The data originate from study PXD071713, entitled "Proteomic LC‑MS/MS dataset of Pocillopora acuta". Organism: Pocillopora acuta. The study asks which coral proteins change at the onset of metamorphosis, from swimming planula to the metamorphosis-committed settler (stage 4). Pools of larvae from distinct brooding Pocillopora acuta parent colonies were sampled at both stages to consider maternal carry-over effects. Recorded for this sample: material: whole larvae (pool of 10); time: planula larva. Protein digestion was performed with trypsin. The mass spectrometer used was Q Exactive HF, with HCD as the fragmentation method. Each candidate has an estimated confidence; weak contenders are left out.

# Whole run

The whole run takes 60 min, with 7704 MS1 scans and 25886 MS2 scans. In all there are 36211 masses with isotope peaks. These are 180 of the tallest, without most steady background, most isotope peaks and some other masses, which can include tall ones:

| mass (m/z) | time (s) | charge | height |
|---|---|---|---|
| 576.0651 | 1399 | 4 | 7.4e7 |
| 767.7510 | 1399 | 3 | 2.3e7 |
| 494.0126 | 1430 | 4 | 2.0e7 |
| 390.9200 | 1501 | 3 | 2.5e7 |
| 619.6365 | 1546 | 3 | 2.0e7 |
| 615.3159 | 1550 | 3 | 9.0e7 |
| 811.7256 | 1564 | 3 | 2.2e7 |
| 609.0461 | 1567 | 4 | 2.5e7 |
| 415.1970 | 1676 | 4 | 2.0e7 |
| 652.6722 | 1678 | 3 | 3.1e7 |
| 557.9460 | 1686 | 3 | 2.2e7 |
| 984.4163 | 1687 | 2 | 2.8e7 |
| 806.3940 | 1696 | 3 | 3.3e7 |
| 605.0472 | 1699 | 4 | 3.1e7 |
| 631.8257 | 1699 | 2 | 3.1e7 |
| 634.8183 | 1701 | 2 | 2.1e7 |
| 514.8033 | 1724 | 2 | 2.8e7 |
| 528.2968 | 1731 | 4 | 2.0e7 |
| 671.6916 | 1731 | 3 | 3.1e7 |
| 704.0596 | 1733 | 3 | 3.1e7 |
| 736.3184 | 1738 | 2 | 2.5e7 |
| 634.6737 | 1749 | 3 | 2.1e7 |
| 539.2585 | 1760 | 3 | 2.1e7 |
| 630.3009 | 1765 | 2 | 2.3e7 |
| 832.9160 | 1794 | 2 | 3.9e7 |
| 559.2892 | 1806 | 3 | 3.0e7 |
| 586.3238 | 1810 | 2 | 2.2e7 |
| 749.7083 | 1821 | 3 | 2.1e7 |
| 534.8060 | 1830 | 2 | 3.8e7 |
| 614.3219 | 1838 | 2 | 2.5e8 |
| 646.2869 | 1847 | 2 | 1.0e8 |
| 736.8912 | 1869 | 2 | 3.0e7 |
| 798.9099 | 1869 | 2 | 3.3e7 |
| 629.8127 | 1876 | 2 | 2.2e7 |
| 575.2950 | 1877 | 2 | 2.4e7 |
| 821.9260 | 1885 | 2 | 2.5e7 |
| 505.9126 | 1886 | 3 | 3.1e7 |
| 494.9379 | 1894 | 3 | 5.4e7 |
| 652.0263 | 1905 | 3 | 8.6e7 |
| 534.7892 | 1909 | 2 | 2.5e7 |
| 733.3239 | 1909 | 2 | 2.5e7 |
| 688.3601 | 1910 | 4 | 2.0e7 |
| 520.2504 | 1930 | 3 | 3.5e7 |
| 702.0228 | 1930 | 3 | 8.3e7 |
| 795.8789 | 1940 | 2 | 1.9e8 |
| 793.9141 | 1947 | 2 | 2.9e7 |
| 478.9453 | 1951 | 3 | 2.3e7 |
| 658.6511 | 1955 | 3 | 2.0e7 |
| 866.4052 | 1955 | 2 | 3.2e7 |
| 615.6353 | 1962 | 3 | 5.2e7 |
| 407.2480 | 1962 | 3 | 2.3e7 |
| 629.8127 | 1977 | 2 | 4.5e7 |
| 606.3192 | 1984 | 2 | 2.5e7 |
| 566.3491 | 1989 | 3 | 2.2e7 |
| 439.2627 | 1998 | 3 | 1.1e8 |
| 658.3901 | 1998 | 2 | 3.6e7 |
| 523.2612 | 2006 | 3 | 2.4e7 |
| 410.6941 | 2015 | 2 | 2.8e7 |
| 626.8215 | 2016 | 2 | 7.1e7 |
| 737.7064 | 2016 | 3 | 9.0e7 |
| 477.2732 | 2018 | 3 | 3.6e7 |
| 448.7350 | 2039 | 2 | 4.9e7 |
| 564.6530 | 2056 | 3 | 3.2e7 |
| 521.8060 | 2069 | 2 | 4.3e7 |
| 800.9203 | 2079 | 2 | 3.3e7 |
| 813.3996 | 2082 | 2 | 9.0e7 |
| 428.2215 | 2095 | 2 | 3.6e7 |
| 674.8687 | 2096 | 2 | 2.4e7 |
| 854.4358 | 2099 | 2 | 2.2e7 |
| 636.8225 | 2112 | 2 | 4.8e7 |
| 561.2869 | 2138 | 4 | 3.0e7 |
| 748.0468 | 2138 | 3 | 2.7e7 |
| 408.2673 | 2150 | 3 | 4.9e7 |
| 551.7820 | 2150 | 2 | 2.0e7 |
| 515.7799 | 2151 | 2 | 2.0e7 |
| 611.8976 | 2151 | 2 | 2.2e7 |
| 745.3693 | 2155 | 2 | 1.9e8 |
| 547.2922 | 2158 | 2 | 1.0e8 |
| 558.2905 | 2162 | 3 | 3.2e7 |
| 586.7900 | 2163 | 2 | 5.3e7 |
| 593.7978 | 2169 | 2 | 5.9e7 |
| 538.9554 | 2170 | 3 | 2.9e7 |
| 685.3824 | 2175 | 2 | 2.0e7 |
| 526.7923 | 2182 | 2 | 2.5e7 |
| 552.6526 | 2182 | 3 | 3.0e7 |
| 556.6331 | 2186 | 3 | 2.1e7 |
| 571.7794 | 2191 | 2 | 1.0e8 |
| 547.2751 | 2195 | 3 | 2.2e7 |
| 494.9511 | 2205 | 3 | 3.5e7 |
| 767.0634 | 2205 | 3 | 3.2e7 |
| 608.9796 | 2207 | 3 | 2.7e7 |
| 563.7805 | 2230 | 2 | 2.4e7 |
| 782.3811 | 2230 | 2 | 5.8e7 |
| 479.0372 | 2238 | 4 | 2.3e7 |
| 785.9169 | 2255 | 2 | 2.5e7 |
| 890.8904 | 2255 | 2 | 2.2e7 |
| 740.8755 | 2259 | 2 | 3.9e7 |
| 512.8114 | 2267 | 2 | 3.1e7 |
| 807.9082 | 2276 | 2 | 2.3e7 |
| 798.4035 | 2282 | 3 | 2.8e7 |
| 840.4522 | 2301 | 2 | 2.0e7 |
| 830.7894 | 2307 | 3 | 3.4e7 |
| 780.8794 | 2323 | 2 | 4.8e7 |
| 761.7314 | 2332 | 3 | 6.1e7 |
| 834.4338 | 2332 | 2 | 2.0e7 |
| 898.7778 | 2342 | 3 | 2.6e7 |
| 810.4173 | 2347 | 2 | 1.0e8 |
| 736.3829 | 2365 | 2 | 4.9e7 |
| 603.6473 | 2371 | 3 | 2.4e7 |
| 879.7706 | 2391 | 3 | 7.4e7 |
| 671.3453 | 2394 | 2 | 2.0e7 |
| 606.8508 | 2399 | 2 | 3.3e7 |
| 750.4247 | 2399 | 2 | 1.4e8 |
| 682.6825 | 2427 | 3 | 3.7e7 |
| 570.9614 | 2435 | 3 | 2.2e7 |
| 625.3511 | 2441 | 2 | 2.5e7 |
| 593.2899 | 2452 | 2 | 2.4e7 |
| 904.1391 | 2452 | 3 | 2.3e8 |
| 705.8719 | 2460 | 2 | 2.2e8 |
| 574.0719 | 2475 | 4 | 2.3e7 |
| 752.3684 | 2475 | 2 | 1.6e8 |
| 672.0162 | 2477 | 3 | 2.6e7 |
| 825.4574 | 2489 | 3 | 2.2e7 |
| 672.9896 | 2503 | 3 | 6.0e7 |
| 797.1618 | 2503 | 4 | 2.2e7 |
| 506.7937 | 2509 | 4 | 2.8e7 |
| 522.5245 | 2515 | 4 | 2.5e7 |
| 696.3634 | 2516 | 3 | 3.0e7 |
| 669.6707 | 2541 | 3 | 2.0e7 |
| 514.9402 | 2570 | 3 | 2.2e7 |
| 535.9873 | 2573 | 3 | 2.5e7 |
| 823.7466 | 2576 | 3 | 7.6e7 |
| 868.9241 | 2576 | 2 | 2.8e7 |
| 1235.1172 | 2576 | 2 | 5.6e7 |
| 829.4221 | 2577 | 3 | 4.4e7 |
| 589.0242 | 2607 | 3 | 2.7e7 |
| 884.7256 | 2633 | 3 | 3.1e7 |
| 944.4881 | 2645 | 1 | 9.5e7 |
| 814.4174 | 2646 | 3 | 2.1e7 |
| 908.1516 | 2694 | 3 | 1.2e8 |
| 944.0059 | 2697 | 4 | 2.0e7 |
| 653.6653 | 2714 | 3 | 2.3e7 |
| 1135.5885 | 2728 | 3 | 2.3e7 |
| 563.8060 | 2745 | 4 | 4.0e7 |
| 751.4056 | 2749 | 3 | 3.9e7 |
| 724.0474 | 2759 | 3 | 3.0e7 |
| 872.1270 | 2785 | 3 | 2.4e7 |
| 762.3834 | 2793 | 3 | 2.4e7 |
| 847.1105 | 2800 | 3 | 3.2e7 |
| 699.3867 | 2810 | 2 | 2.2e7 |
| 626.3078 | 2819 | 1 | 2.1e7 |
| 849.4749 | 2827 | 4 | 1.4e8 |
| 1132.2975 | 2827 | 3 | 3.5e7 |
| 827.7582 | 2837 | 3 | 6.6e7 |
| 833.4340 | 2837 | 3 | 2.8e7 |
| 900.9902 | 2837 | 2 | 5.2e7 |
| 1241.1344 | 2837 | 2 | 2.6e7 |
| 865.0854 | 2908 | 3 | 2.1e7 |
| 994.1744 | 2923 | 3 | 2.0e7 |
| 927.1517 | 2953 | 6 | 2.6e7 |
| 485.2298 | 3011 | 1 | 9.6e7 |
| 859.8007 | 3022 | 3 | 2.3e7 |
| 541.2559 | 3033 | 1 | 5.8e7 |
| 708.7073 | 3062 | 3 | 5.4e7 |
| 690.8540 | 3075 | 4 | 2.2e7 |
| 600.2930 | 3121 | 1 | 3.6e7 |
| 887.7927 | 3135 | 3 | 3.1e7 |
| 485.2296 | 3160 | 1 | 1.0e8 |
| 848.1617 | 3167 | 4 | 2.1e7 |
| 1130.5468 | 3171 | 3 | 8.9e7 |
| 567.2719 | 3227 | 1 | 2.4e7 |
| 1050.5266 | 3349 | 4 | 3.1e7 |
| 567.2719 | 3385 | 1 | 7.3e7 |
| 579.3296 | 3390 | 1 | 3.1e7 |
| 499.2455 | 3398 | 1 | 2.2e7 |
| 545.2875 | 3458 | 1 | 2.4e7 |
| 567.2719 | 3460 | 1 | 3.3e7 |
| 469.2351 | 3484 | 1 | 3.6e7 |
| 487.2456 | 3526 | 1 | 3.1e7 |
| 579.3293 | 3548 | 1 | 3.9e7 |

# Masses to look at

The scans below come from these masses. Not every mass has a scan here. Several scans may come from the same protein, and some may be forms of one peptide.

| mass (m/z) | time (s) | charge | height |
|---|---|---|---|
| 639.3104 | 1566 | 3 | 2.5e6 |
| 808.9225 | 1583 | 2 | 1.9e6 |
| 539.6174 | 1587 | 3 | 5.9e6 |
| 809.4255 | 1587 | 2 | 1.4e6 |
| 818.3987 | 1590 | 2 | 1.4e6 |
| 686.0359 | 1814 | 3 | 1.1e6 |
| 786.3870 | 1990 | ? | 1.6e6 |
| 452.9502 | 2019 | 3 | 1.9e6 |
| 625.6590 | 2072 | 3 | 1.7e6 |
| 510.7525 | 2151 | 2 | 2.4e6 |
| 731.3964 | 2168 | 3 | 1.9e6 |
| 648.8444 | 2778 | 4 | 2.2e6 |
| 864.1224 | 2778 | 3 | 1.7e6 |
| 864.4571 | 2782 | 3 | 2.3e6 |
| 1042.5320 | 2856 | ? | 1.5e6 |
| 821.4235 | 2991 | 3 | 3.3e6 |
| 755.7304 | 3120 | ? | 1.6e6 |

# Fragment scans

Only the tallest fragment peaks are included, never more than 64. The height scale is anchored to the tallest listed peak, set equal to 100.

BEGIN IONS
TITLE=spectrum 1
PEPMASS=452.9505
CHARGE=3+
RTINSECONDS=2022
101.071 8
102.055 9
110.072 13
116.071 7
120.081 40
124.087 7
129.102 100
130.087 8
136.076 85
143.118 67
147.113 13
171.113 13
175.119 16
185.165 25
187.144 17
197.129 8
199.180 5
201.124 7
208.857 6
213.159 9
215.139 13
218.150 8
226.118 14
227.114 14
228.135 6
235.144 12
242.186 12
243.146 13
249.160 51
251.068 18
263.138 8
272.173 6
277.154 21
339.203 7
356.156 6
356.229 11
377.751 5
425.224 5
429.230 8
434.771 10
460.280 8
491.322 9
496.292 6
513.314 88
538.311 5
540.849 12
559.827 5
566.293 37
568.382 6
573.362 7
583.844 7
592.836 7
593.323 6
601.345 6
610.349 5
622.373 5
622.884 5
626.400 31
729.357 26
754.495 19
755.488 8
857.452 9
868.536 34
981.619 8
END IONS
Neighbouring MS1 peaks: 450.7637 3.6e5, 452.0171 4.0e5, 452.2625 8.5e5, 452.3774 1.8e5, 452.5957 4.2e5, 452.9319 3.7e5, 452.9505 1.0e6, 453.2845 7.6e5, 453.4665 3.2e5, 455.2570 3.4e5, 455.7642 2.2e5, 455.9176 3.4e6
Annotated peaks: 175.119: y1+ +R | 513.314: y4+ +PQL | 626.400: y5+ +L | 754.495: y6+ +K | 377.751: y6++ | 868.536: y7+ +N | 434.771: y7++ | 981.619: y8+ +I | 491.322: y8++ | 540.849: y9++ +V | 622.373: y10++ +Y | 277.154: b2+ +LY | 496.292: y4-NH3+ | 249.160: a2+ | 339.203: internal LPQ | 356.229: internal INK | 101.071: immonium Q | 136.076: immonium Y
Best match: LYVINKLPQLR
Est. probability: 99%
Alternatives: n/a
From: U2A'/phosphoprotein 32 family A C-terminal domain-containing protein (PMEA_00006815, A0AAU9WJB1, Pocillopora meandrina)

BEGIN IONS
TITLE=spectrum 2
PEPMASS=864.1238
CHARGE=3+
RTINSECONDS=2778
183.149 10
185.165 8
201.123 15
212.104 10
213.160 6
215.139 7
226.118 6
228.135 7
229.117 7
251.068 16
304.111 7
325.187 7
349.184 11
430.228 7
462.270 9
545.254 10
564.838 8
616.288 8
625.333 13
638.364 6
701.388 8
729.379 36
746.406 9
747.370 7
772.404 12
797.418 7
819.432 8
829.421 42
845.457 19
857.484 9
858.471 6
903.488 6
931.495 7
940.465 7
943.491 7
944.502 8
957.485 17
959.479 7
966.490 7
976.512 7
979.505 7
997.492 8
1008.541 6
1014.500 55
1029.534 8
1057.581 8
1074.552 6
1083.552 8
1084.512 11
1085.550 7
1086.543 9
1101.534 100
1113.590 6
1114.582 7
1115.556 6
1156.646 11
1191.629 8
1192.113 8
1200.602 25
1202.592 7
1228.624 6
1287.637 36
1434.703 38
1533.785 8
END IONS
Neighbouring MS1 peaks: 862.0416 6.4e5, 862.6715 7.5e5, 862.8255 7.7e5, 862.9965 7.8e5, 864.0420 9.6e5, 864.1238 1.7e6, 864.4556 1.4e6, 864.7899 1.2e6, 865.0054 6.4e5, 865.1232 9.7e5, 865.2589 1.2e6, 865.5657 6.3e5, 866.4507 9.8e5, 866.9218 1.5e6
Annotated peaks: 349.184: y3+ +SSR | 462.270: y4+ +L | 625.333: y5+ +Y | 772.404: y6+ +F | 829.421: y7+ +G | 957.485: y8+ +Q | 1014.500: y9+ +G | 1101.534: y10+ +S | 1200.602: y11+ +V | 1287.637: y12+ +S | 1434.703: y13+ +F | 1533.785: y14+ +V | 931.495: y17++ +KSL | 430.228: b4+ | 545.254: b5+ +D | 616.288: b6+ +A | 729.379: b7+ +I | 857.484: b8+ +K | 944.502: b9+ +S | 1057.581: b10+ +L | 1156.646: b11+ +V | 940.465: y8-NH3+ | 997.492: y9-NH3+ | 1084.512: y10-NH3+ | 979.505: y18-NH3++ | 701.388: a7+ | 185.165: internal LV-CO | 201.123: internal SL | 213.160: internal LV
Best match: KSDVDAIKSLVFSVSGQGFYLSSR
Est. probability: 99%
Alternatives: n/a
From: Uncharacterized protein (pdam_00010055, A0A3M6TT20, Pocillopora damicornis)

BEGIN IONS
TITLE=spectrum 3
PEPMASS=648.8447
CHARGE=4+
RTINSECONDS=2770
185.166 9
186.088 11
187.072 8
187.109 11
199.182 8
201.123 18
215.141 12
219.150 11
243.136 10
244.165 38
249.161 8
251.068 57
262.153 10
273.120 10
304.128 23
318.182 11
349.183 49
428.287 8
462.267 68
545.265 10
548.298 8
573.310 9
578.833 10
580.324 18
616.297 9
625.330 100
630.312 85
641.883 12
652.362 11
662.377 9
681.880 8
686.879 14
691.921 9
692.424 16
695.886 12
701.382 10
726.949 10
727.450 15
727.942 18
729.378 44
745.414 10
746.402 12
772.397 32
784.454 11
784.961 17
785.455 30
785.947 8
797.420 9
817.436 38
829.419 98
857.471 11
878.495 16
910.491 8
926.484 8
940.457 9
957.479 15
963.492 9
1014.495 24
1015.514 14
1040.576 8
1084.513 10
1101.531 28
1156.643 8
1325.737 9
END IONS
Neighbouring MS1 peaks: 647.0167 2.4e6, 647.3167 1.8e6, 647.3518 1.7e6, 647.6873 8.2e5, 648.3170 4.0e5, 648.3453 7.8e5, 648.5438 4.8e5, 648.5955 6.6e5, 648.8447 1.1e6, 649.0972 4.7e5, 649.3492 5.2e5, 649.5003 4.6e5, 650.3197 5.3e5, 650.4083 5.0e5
Annotated peaks: 262.153: y2+ +SR | 349.183: y3+ +S | 462.267: y4+ +L | 625.330: y5+ +Y | 772.397: y6+ +F | 829.419: y7+ +G | 957.479: y8+ +Q | 1014.495: y9+ +G | 1101.531: y10+ +S | 616.297: b6+ | 729.378: b7+ +I | 857.471: b8+ +K | 1156.643: b11+ +SLV | 578.833: b11++ | 652.362: b12++ +F | 695.886: b13++ +S | 745.414: b14++ +V | 817.436: b16++ +SG | 940.457: y8-NH3+ | 1084.513: y10-NH3+ | 926.484: b9-H2O+ | 686.879: b13-H2O++ | 701.382: a7+ | 186.088: internal GQ | 187.072: internal DA | 187.109: internal SV | 201.123: internal SL | 273.120: internal SGQ | 428.287: internal KSLV
Best match: KSDVDAIKSLVFSVSGQGFYLSSR picked at isotope +2
Est. probability: 99%
Alternatives: n/a
From: Uncharacterized protein (pdam_00010055, A0A3M6TT20, Pocillopora damicornis)

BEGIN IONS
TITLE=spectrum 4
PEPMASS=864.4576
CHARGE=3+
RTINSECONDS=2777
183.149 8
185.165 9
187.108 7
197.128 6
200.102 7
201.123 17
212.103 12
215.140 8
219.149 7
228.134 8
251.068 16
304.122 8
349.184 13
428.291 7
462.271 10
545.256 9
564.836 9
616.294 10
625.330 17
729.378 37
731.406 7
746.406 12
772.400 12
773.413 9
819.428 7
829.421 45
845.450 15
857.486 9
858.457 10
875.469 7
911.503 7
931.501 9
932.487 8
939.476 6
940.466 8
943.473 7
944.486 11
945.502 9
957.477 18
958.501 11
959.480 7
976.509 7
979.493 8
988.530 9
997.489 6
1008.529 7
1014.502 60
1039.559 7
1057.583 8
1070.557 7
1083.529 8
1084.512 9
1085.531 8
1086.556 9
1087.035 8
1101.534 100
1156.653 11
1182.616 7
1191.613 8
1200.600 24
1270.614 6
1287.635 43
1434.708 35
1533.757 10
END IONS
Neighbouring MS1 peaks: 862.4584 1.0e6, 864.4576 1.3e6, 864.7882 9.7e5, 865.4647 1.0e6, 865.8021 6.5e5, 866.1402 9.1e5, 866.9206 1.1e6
Annotated peaks: 349.184: y3+ +SSR | 462.271: y4+ +L | 625.330: y5+ +Y | 772.400: y6+ +F | 829.421: y7+ +G | 957.477: y8+ +Q | 1014.502: y9+ +G | 1101.534: y10+ +S | 1200.600: y11+ +V | 1287.635: y12+ +S | 1434.708: y13+ +F | 1533.757: y14+ +V | 931.501: y17++ +KSL | 545.256: b5+ | 616.294: b6+ +A | 729.378: b7+ +I | 1057.583: b10+ +KSL | 1156.653: b11+ +V | 939.476: y8-H2O+ | 1083.529: y10-H2O+ | 1084.512: y10-NH3+ | 1270.614: y12-NH3+ | 858.457: precursor-NH3+++ | 187.108: internal SV | 201.123: internal SL
Best match: KSDVDAIKSLVFSVSGQGFYLSSR picked at isotope +1
Est. probability: 99%
Alternatives: n/a
From: Uncharacterized protein (pdam_00010055, A0A3M6TT20, Pocillopora damicornis)

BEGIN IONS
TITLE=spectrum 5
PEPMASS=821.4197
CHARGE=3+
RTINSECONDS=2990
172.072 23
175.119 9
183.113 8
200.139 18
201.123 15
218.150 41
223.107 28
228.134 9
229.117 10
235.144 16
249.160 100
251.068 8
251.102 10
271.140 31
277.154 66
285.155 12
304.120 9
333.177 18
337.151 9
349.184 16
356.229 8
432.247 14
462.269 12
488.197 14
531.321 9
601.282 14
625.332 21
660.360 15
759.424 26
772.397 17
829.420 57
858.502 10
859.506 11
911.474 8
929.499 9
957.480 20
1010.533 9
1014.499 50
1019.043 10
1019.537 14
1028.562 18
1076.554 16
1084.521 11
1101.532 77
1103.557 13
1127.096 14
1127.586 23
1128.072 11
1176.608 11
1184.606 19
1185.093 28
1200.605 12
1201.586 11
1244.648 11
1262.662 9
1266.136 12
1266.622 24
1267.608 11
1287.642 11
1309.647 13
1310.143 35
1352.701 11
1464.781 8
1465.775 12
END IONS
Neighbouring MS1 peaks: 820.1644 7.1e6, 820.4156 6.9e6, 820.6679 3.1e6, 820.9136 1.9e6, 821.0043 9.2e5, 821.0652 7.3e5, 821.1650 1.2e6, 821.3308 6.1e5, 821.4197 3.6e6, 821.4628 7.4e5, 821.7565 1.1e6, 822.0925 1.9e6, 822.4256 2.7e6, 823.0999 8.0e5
Compared with scan 2, the neutral mass is about 128.11 Da lighter. Recurring here: that scan's y5+, y6+, y7+, y8+, y9+, y10+, y11+ and y12+.
Annotated peaks: 175.119: y1+ +R | 349.184: y3+ +SS | 462.269: y4+ +L | 625.332: y5+ +Y | 772.397: y6+ +F | 829.420: y7+ +G | 957.480: y8+ +Q | 1014.499: y9+ +G | 1101.532: y10+ +S | 1200.605: y11+ +V | 1287.642: y12+ +S | 488.197: b5+ | 601.282: b6+ +I | 929.499: b9+ +KSL | 1028.562: b10+ +V | 1262.662: b12+ +FS | 911.474: b9-H2O+ | 1244.648: b12-H2O+
Best match: SDVDAIKSLVFSVSGQGFYLSSR
Est. probability: 99%
Alternatives: n/a
From: Uncharacterized protein (pdam_00010055, A0A3M6TT20, Pocillopora damicornis)

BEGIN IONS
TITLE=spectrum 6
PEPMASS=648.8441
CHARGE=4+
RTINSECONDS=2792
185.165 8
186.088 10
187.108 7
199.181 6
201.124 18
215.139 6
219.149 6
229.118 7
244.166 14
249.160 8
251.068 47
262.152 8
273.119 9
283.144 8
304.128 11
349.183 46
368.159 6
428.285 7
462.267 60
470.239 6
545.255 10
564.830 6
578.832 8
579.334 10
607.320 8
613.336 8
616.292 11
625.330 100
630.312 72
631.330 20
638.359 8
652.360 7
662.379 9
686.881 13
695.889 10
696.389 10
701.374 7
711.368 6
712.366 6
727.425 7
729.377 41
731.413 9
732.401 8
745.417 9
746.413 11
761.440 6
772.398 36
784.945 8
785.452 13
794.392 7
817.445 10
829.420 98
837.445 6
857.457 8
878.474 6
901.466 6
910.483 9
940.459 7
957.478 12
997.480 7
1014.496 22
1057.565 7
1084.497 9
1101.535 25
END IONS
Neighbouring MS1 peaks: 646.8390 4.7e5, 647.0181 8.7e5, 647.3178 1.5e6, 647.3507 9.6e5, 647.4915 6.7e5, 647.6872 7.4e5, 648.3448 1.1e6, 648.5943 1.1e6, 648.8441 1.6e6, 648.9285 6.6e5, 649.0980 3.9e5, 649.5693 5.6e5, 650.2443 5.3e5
Annotated peaks: 262.152: y2+ +SR | 349.183: y3+ +S | 462.267: y4+ +L | 625.330: y5+ +Y | 772.398: y6+ +F | 829.420: y7+ +G | 957.478: y8+ +Q | 1014.496: y9+ +G | 1101.535: y10+ +S | 545.255: b5+ | 616.292: b6+ +A | 729.377: b7+ +I | 578.832: b11++ | 652.360: b12++ +F | 695.889: b13++ +S | 745.417: b14++ +V | 817.445: b16++ +SG | 607.320: y5-H2O+ | 940.459: y8-NH3+ | 470.239: y8-H2O++ | 997.480: y9-NH3+ | 1084.497: y10-NH3+ | 711.368: b7-H2O+ | 686.881: b13-H2O++ | 901.466: b18-NH3++ | 186.088: internal GQ | 187.108: internal SV | 201.124: internal SL | 273.119: internal SGQ | 368.159: internal GFY | 428.285: internal KSLV | 579.334: b11++ M+1 | 696.389: b13++ M+1 | 712.366: b7-H2O+ M+1
Best match: KSDVDAIKSLVFSVSGQGFYLSSR picked at isotope +2
Est. probability: 99%
Alternatives: n/a
From: Uncharacterized protein (pdam_00010055, A0A3M6TT20, Pocillopora damicornis)

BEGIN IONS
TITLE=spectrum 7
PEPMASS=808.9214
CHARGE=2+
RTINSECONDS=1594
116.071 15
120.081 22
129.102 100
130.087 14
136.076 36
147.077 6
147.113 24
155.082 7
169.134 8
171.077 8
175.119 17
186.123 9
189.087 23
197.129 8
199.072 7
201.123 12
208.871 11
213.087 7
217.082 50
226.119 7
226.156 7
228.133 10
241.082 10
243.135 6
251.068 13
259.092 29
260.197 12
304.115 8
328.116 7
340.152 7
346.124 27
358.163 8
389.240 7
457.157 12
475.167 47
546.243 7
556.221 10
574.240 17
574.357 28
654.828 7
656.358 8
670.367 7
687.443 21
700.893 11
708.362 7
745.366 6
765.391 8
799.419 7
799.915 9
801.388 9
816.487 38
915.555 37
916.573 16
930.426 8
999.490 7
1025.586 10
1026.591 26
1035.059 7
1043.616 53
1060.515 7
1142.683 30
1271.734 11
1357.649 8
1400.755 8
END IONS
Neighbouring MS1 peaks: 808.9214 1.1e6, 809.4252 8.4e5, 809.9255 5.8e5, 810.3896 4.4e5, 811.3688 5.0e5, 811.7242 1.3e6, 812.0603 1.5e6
Annotated peaks: 147.113: y1+ +K | 260.197: y2+ +I | 389.240: y3+ +E | 574.357: y5+ +GK | 687.443: y6+ +I | 816.487: y7+ +E | 915.555: y8+ +V | 1043.616: y9+ +Q | 1142.683: y10+ +V | 1271.734: y11+ +E | 1400.755: y12+ +E | 700.893: y12++ | 765.391: y13++ +E | 217.082: b2+ +SE | 346.124: b3+ +E | 475.167: b4+ +E | 574.240: b5+ +V | 1357.649: b12+ | 129.102: y1-H2O+ | 130.087: y1-NH3+ | 1025.586: y9-H2O+ | 1026.591: y9-NH3+ | 199.072: b2-H2O+ | 328.116: b3-H2O+ | 457.157: b4-H2O+ | 556.221: b5-H2O+ | 189.087: a2+ | 546.243: a5+ | 799.915: precursor-H2O++ | 186.123: internal GK | 228.133: internal VQ | 241.082: internal EE-H2O | 243.135: internal EI | 259.092: internal EE | 340.152: internal EEV-H2O | 358.163: internal EEV
Best match: SEEEVQVEIGKEIK
Est. probability: 99%
Alternatives: n/a
From: Uncharacterized protein (pdam_00010055, A0A3M6TT20, Pocillopora damicornis)

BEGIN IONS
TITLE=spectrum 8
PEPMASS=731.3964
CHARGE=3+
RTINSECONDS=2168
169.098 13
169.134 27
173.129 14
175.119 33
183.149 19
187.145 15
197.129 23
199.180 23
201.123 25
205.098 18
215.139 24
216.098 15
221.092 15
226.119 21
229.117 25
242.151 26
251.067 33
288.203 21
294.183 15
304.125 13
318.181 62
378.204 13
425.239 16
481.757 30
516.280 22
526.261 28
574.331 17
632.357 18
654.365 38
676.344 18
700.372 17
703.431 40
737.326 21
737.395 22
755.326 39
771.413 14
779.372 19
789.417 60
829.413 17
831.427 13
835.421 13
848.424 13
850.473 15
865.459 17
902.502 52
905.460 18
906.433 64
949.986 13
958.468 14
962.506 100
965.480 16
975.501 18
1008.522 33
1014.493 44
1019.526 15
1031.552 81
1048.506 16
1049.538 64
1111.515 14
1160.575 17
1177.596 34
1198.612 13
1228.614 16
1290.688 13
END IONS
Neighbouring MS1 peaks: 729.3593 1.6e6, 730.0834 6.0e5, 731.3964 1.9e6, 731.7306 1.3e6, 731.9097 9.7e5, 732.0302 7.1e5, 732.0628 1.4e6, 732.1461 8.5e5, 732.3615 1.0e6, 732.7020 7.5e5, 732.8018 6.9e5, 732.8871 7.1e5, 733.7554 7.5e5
Annotated peaks: 175.119: y1+ +R | 288.203: y2+ +L | 574.331: y5+ +TNA | 737.395: y6+ +Y | 865.459: y7+ +Q | 962.506: y8+ +P | 481.757: y8++ | 1049.538: y9+ +S | 1177.596: y10+ +Q | 1290.688: y11+ +L | 789.417: b7+ | 902.502: b8+ +I | 848.424: y7-NH3+ | 1160.575: y10-NH3+ | 771.413: b7-H2O+
Best match: M[+15.9949]KLTADLILQSPQYTNALR
Est. probability: 99%
Alternatives: n/a
From: U2A'/phosphoprotein 32 family A C-terminal domain-containing protein (PMEA_00006815, A0AAU9WJB1, Pocillopora meandrina)

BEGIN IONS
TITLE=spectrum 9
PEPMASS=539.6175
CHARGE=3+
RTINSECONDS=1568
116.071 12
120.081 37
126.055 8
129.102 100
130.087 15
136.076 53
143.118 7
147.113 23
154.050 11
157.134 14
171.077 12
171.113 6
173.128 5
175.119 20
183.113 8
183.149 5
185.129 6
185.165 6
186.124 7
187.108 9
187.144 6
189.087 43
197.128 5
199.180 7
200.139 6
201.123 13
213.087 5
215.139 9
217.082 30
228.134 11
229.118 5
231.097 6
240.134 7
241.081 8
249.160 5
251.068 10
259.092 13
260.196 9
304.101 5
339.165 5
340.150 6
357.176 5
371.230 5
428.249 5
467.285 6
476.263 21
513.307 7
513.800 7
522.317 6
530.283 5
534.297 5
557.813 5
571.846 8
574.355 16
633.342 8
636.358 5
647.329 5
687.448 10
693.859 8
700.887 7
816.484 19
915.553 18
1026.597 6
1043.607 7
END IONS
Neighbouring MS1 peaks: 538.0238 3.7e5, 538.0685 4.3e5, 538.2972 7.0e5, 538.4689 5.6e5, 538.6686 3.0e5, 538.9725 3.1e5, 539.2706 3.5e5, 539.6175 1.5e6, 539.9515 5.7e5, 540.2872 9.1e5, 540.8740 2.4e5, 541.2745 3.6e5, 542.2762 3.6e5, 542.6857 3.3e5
The same neutral mass as scan 7, in a different charge state and at about the same time. The peaks in common include scan 7's y1+, y2+, y5+, y6+, y7+, y8+, y9+ and y12++.
Annotated peaks: 147.113: y1+ +K | 260.196: y2+ +I | 574.355: y5+ +GKE | 687.448: y6+ +I | 816.484: y7+ +E | 915.553: y8+ +V | 1043.607: y9+ +Q | 522.317: y9++ | 571.846: y10++ +V | 636.358: y11++ +E | 700.887: y12++ +E | 217.082: b2+ +SE | 129.102: y1-H2O+ | 130.087: y1-NH3+ | 371.230: y3-H2O+ | 1026.597: y9-NH3+ | 513.307: y9-H2O++ | 513.800: y9-NH3++ | 189.087: a2+ | 339.165: internal EVQ-H2O | 357.176: internal EVQ | 428.249: internal EIGK
Best match: SEEEVQVEIGKEIK
Est. probability: 99%
Alternatives: n/a
From: Uncharacterized protein (pdam_00010055, A0A3M6TT20, Pocillopora damicornis)

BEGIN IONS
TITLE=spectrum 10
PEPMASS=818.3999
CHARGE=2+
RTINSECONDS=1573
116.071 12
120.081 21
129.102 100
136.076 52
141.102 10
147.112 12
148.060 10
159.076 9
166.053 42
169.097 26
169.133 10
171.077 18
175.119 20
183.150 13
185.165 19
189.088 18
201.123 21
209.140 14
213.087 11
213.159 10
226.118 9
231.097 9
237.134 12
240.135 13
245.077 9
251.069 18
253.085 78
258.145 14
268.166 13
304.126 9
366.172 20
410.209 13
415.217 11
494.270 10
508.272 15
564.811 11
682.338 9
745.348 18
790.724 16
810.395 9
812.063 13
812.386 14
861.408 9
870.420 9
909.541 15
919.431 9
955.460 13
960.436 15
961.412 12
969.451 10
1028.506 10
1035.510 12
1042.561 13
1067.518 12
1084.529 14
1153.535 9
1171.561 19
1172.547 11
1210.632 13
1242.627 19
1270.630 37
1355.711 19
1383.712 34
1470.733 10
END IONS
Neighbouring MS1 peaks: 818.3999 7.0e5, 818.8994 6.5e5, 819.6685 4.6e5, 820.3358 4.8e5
Annotated peaks: 166.053: y1+ +M[+15.9949] | 253.085: y2+ +S | 366.172: y3+ +L | 213.159: b2+ +LV | 1084.529: b9+ | 1171.561: b10+ +S | 1270.630: b11+ +V | 1383.712: b12+ +L | 1470.733: b13+ +S | 189.088: y2-CH4SO+ | 185.165: a2+ | 1242.627: a11+ | 1355.711: a12+
Best match: LVEENRVDESVLSM[+15.9949]
Est. probability: 80%
Alternatives: other [20%]
From: Uncharacterized protein (pdam_00010055, A0A3M6TT20, Pocillopora damicornis), if the peptide is right

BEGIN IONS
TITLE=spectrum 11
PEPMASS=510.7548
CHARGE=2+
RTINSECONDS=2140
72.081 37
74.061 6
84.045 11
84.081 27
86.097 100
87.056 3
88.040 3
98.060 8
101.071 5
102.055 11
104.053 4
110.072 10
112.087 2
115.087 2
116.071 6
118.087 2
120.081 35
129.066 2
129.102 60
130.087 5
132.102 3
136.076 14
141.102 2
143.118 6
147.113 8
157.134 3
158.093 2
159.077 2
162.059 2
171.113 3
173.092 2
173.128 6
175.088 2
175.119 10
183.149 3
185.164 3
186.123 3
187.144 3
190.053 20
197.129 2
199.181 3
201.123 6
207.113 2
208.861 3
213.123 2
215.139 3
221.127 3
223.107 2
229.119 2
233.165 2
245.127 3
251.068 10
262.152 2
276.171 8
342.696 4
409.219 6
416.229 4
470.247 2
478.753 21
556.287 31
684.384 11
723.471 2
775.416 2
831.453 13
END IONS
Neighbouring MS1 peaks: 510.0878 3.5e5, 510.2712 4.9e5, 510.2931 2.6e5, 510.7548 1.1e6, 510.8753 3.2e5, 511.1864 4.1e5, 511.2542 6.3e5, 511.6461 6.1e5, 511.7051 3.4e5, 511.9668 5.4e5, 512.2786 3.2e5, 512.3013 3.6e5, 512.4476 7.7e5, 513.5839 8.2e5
Annotated peaks: 175.119: y1+ +R | 262.152: y2+ +S | 409.219: y3+ +F | 556.287: y4+ +F | 684.384: y5+ +K | 342.696: y5++ | 831.453: y6+ +F | 416.229: y6++ | 190.053: b1+ +[+42.0106]-M[+15.9949] | 158.093: y1-NH3+ | 245.127: y2-NH3+ | 162.059: a1+ | 478.753: precursor-CH4SO++ | 84.081: immonium K-NH3 | 104.053: immonium M | 112.087: immonium R-NH3 | 120.081: immonium F
Best match: [+42.0106]-M[+15.9949]FKFFSR
Est. probability: 99%
Alternatives: n/a
From: Uncharacterized protein (pdam_00010055, A0A3M6TT20, Pocillopora damicornis)

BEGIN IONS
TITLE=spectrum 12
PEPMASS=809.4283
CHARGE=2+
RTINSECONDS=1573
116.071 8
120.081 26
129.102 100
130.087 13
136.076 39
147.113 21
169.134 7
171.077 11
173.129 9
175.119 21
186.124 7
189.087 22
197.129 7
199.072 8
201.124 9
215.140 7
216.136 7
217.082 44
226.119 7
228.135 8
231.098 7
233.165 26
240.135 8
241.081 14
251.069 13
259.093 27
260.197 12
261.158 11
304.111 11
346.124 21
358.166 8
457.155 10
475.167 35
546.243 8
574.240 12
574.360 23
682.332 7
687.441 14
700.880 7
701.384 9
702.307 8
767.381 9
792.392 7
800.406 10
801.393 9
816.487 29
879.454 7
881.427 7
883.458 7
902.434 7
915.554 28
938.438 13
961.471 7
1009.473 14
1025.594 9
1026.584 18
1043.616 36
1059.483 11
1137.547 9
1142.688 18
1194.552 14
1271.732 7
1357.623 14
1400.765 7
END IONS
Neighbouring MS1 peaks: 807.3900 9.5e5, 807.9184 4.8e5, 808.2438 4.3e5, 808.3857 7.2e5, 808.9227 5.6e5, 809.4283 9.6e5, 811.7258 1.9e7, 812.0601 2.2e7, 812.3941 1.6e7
Annotated peaks: 147.113: y1+ +K | 260.197: y2+ +I | 574.360: y5+ +GKE | 687.441: y6+ +I | 816.487: y7+ +E | 915.554: y8+ +V | 1043.616: y9+ +Q | 1142.688: y10+ +V | 1271.732: y11+ +E | 1400.765: y12+ +E | 700.880: y12++ | 217.082: b2+ +SE | 346.124: b3+ +E | 475.167: b4+ +E | 574.240: b5+ +V | 702.307: b6+ +Q | 1357.623: b12+ | 129.102: y1-H2O+ | 130.087: y1-NH3+ | 1025.594: y9-H2O+ | 1026.584: y9-NH3+ | 199.072: b2-H2O+ | 457.155: b4-H2O+ | 189.087: a2+ | 546.243: a5+ | 800.406: precursor-NH3++ | 186.124: internal GK | 228.135: internal VQ | 231.098: internal EE-CO | 241.081: internal EE-H2O | 259.093: internal EE | 701.384: y12++ M+1
Best match: SEEEVQVEIGKEIK picked at isotope +1
Est. probability: 99%
Alternatives: n/a
From: Uncharacterized protein (pdam_00010055, A0A3M6TT20, Pocillopora damicornis)

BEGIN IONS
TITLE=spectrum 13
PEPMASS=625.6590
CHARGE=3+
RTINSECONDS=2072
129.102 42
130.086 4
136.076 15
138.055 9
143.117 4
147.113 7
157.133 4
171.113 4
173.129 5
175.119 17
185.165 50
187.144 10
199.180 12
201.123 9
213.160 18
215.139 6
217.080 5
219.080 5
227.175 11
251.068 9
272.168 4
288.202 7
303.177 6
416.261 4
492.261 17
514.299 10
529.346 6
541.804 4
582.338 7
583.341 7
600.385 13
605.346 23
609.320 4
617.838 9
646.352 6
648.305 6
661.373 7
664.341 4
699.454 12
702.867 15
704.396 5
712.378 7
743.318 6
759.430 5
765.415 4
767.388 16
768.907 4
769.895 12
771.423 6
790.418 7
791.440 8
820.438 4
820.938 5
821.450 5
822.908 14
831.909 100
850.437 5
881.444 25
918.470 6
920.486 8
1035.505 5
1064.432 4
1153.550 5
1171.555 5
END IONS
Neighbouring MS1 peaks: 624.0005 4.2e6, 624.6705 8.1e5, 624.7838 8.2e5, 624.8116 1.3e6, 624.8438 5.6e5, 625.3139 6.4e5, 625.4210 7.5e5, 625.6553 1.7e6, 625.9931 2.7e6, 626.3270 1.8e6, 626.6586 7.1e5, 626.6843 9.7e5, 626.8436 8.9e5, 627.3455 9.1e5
Annotated peaks: 175.119: y1+ +R | 492.261: y4+ +SMV | 605.346: y5+ +L | 303.177: y5++ | 791.440: y7+ +SV | 920.486: y8+ +E | 1035.505: y9+ +D | 702.867: y12++ +NRV | 767.388: y13++ +E | 831.909: y14++ +E | 881.444: y15++ +V | 213.160: b2+ +LV | 1171.555: b10+ | 822.908: y14-H2O++ | 1153.550: b10-H2O+ | 185.165: a2+ | 173.129: internal LS-CO | 201.123: internal LS | 217.080: internal ES | 219.080: internal SM
Best match: LVEENRVDESVLSMVR
Est. probability: 99%
Alternatives: n/a
From: Uncharacterized protein (pdam_00010055, A0A3M6TT20, Pocillopora damicornis)

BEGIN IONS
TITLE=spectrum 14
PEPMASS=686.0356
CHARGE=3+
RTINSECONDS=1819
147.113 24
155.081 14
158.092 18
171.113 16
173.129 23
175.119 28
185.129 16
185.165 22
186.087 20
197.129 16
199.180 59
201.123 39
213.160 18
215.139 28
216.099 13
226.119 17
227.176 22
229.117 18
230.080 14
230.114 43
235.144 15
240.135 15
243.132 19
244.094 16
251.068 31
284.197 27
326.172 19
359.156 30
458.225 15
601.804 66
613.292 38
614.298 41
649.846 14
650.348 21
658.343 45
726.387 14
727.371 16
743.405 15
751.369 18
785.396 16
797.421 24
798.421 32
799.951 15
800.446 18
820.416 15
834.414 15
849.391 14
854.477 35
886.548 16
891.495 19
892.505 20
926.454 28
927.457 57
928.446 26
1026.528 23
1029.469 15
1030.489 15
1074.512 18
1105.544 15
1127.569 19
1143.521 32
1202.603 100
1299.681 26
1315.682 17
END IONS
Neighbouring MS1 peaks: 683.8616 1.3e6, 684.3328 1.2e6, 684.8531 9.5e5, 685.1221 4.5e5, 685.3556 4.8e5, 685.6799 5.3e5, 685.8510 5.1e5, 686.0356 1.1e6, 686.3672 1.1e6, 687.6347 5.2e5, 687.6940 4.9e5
Annotated peaks: 147.113: y1+ +K | 1105.544: y10+ | 1202.603: y11+ +P | 601.804: y11++ | 1315.682: y12+ +L | 658.343: y12++ | 743.405: y14++ +AV | 799.951: y15++ +I | 230.114: b2+ +TQ | 359.156: b3+ +E | 458.225: b4+ +V | 284.197: internal VIA | 800.446: y15++ M+1
Best match: TQEVIAVLPGEEGTRISEK
Est. probability: 90%
Alternatives: n/a
From: Uncharacterized protein (pdam_00010055, A0A3M6TT20, Pocillopora damicornis)

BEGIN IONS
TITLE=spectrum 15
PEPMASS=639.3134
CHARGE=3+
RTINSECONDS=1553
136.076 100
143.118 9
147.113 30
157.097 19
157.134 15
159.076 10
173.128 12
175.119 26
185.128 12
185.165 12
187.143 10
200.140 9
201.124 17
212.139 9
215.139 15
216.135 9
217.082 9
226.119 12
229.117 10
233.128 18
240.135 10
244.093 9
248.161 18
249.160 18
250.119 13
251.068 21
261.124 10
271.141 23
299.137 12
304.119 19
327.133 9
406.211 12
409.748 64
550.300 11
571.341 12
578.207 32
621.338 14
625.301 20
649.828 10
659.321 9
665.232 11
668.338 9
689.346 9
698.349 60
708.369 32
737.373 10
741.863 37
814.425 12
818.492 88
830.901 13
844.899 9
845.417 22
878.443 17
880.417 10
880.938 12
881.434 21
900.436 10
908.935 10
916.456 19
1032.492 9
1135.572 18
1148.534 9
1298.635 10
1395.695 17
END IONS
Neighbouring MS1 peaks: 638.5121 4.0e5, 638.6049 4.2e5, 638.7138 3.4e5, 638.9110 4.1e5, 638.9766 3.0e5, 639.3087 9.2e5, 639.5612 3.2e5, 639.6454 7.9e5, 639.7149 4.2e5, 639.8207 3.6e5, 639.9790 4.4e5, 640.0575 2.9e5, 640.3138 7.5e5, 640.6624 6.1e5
Annotated peaks: 147.113: y1+ +K | 248.161: y2+ +T | 818.492: y7+ | 409.748: y7++ | 1135.572: y10+ +SDD | 1298.635: y11+ +Y | 649.828: y11++ | 1395.695: y12+ +P | 698.349: y12++ | 741.863: y13++ +S | 880.417: y15++ +NY | 908.935: y16++ +G | 157.097: b2+ +VG | 271.141: b3+ +N | 201.124: y4-NH3++ | 689.346: y12-H2O++ | 233.128: internal PY-CO | 261.124: internal PY | 578.207: internal PYSDD | 136.076: immonium Y
Best match: VGNYSPYSDDPRFAVTK
Est. probability: 99%
Alternatives: n/a
From: Uncharacterized protein (pdam_00010055, A0A3M6TT20, Pocillopora damicornis)

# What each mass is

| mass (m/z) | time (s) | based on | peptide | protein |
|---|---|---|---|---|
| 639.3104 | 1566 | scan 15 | VGNYSPYSDDPRFAVTK | Uncharacterized protein (A0A3M6TT20) |
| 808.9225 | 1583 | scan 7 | SEEEVQVEIGKEIK | Uncharacterized protein (A0A3M6TT20) |
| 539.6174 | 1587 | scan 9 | SEEEVQVEIGKEIK | Uncharacterized protein (A0A3M6TT20) |
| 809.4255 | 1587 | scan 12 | SEEEVQVEIGKEIK picked at isotope +1 | Uncharacterized protein (A0A3M6TT20) |
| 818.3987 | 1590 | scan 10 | LVEENRVDESVLSM[+15.9949] (uncertain) | Uncharacterized protein (A0A3M6TT20), if the peptide is right |
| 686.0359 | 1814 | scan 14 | TQEVIAVLPGEEGTRISEK | Uncharacterized protein (A0A3M6TT20) |
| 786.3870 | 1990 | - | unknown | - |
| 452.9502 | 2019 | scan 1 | LYVINKLPQLR | U2A'/phosphoprotein 32 family A C-terminal domain-containing protein (A0AAU9WJB1) |
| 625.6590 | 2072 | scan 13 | LVEENRVDESVLSMVR | Uncharacterized protein (A0A3M6TT20) |
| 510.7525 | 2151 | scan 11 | [+42.0106]-M[+15.9949]FKFFSR | Uncharacterized protein (A0A3M6TT20) |
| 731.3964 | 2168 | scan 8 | M[+15.9949]KLTADLILQSPQYTNALR | U2A'/phosphoprotein 32 family A C-terminal domain-containing protein (A0AAU9WJB1) |
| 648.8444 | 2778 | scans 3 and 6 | KSDVDAIKSLVFSVSGQGFYLSSR picked at isotope +2 | Uncharacterized protein (A0A3M6TT20) |
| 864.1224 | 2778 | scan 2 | KSDVDAIKSLVFSVSGQGFYLSSR | Uncharacterized protein (A0A3M6TT20) |
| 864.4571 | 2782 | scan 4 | KSDVDAIKSLVFSVSGQGFYLSSR picked at isotope +1 | Uncharacterized protein (A0A3M6TT20) |
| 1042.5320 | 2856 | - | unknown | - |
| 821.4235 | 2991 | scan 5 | SDVDAIKSLVFSVSGQGFYLSSR | Uncharacterized protein (A0A3M6TT20) |
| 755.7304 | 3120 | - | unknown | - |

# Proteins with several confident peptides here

- Scans 1 and 8: 2 peptides of U2A'/phosphoprotein 32 family A C-terminal domain-containing protein (PMEA_00006815, A0AAU9WJB1, Pocillopora meandrina). These scans cover residues 1-19 and 132-142 of its 252 residues.
- Scans 2, 3, 4, 5, 6, 7, 9, 11, 12, 13, 14 and 15: 7 peptides of Uncharacterized protein (pdam_00010055, A0A3M6TT20, Pocillopora damicornis). These scans cover residues 1-7, 496-512, 694-709, 751-764, 886-909 and 1042-1060 of its 1207 residues. Scan 10 may belong here too.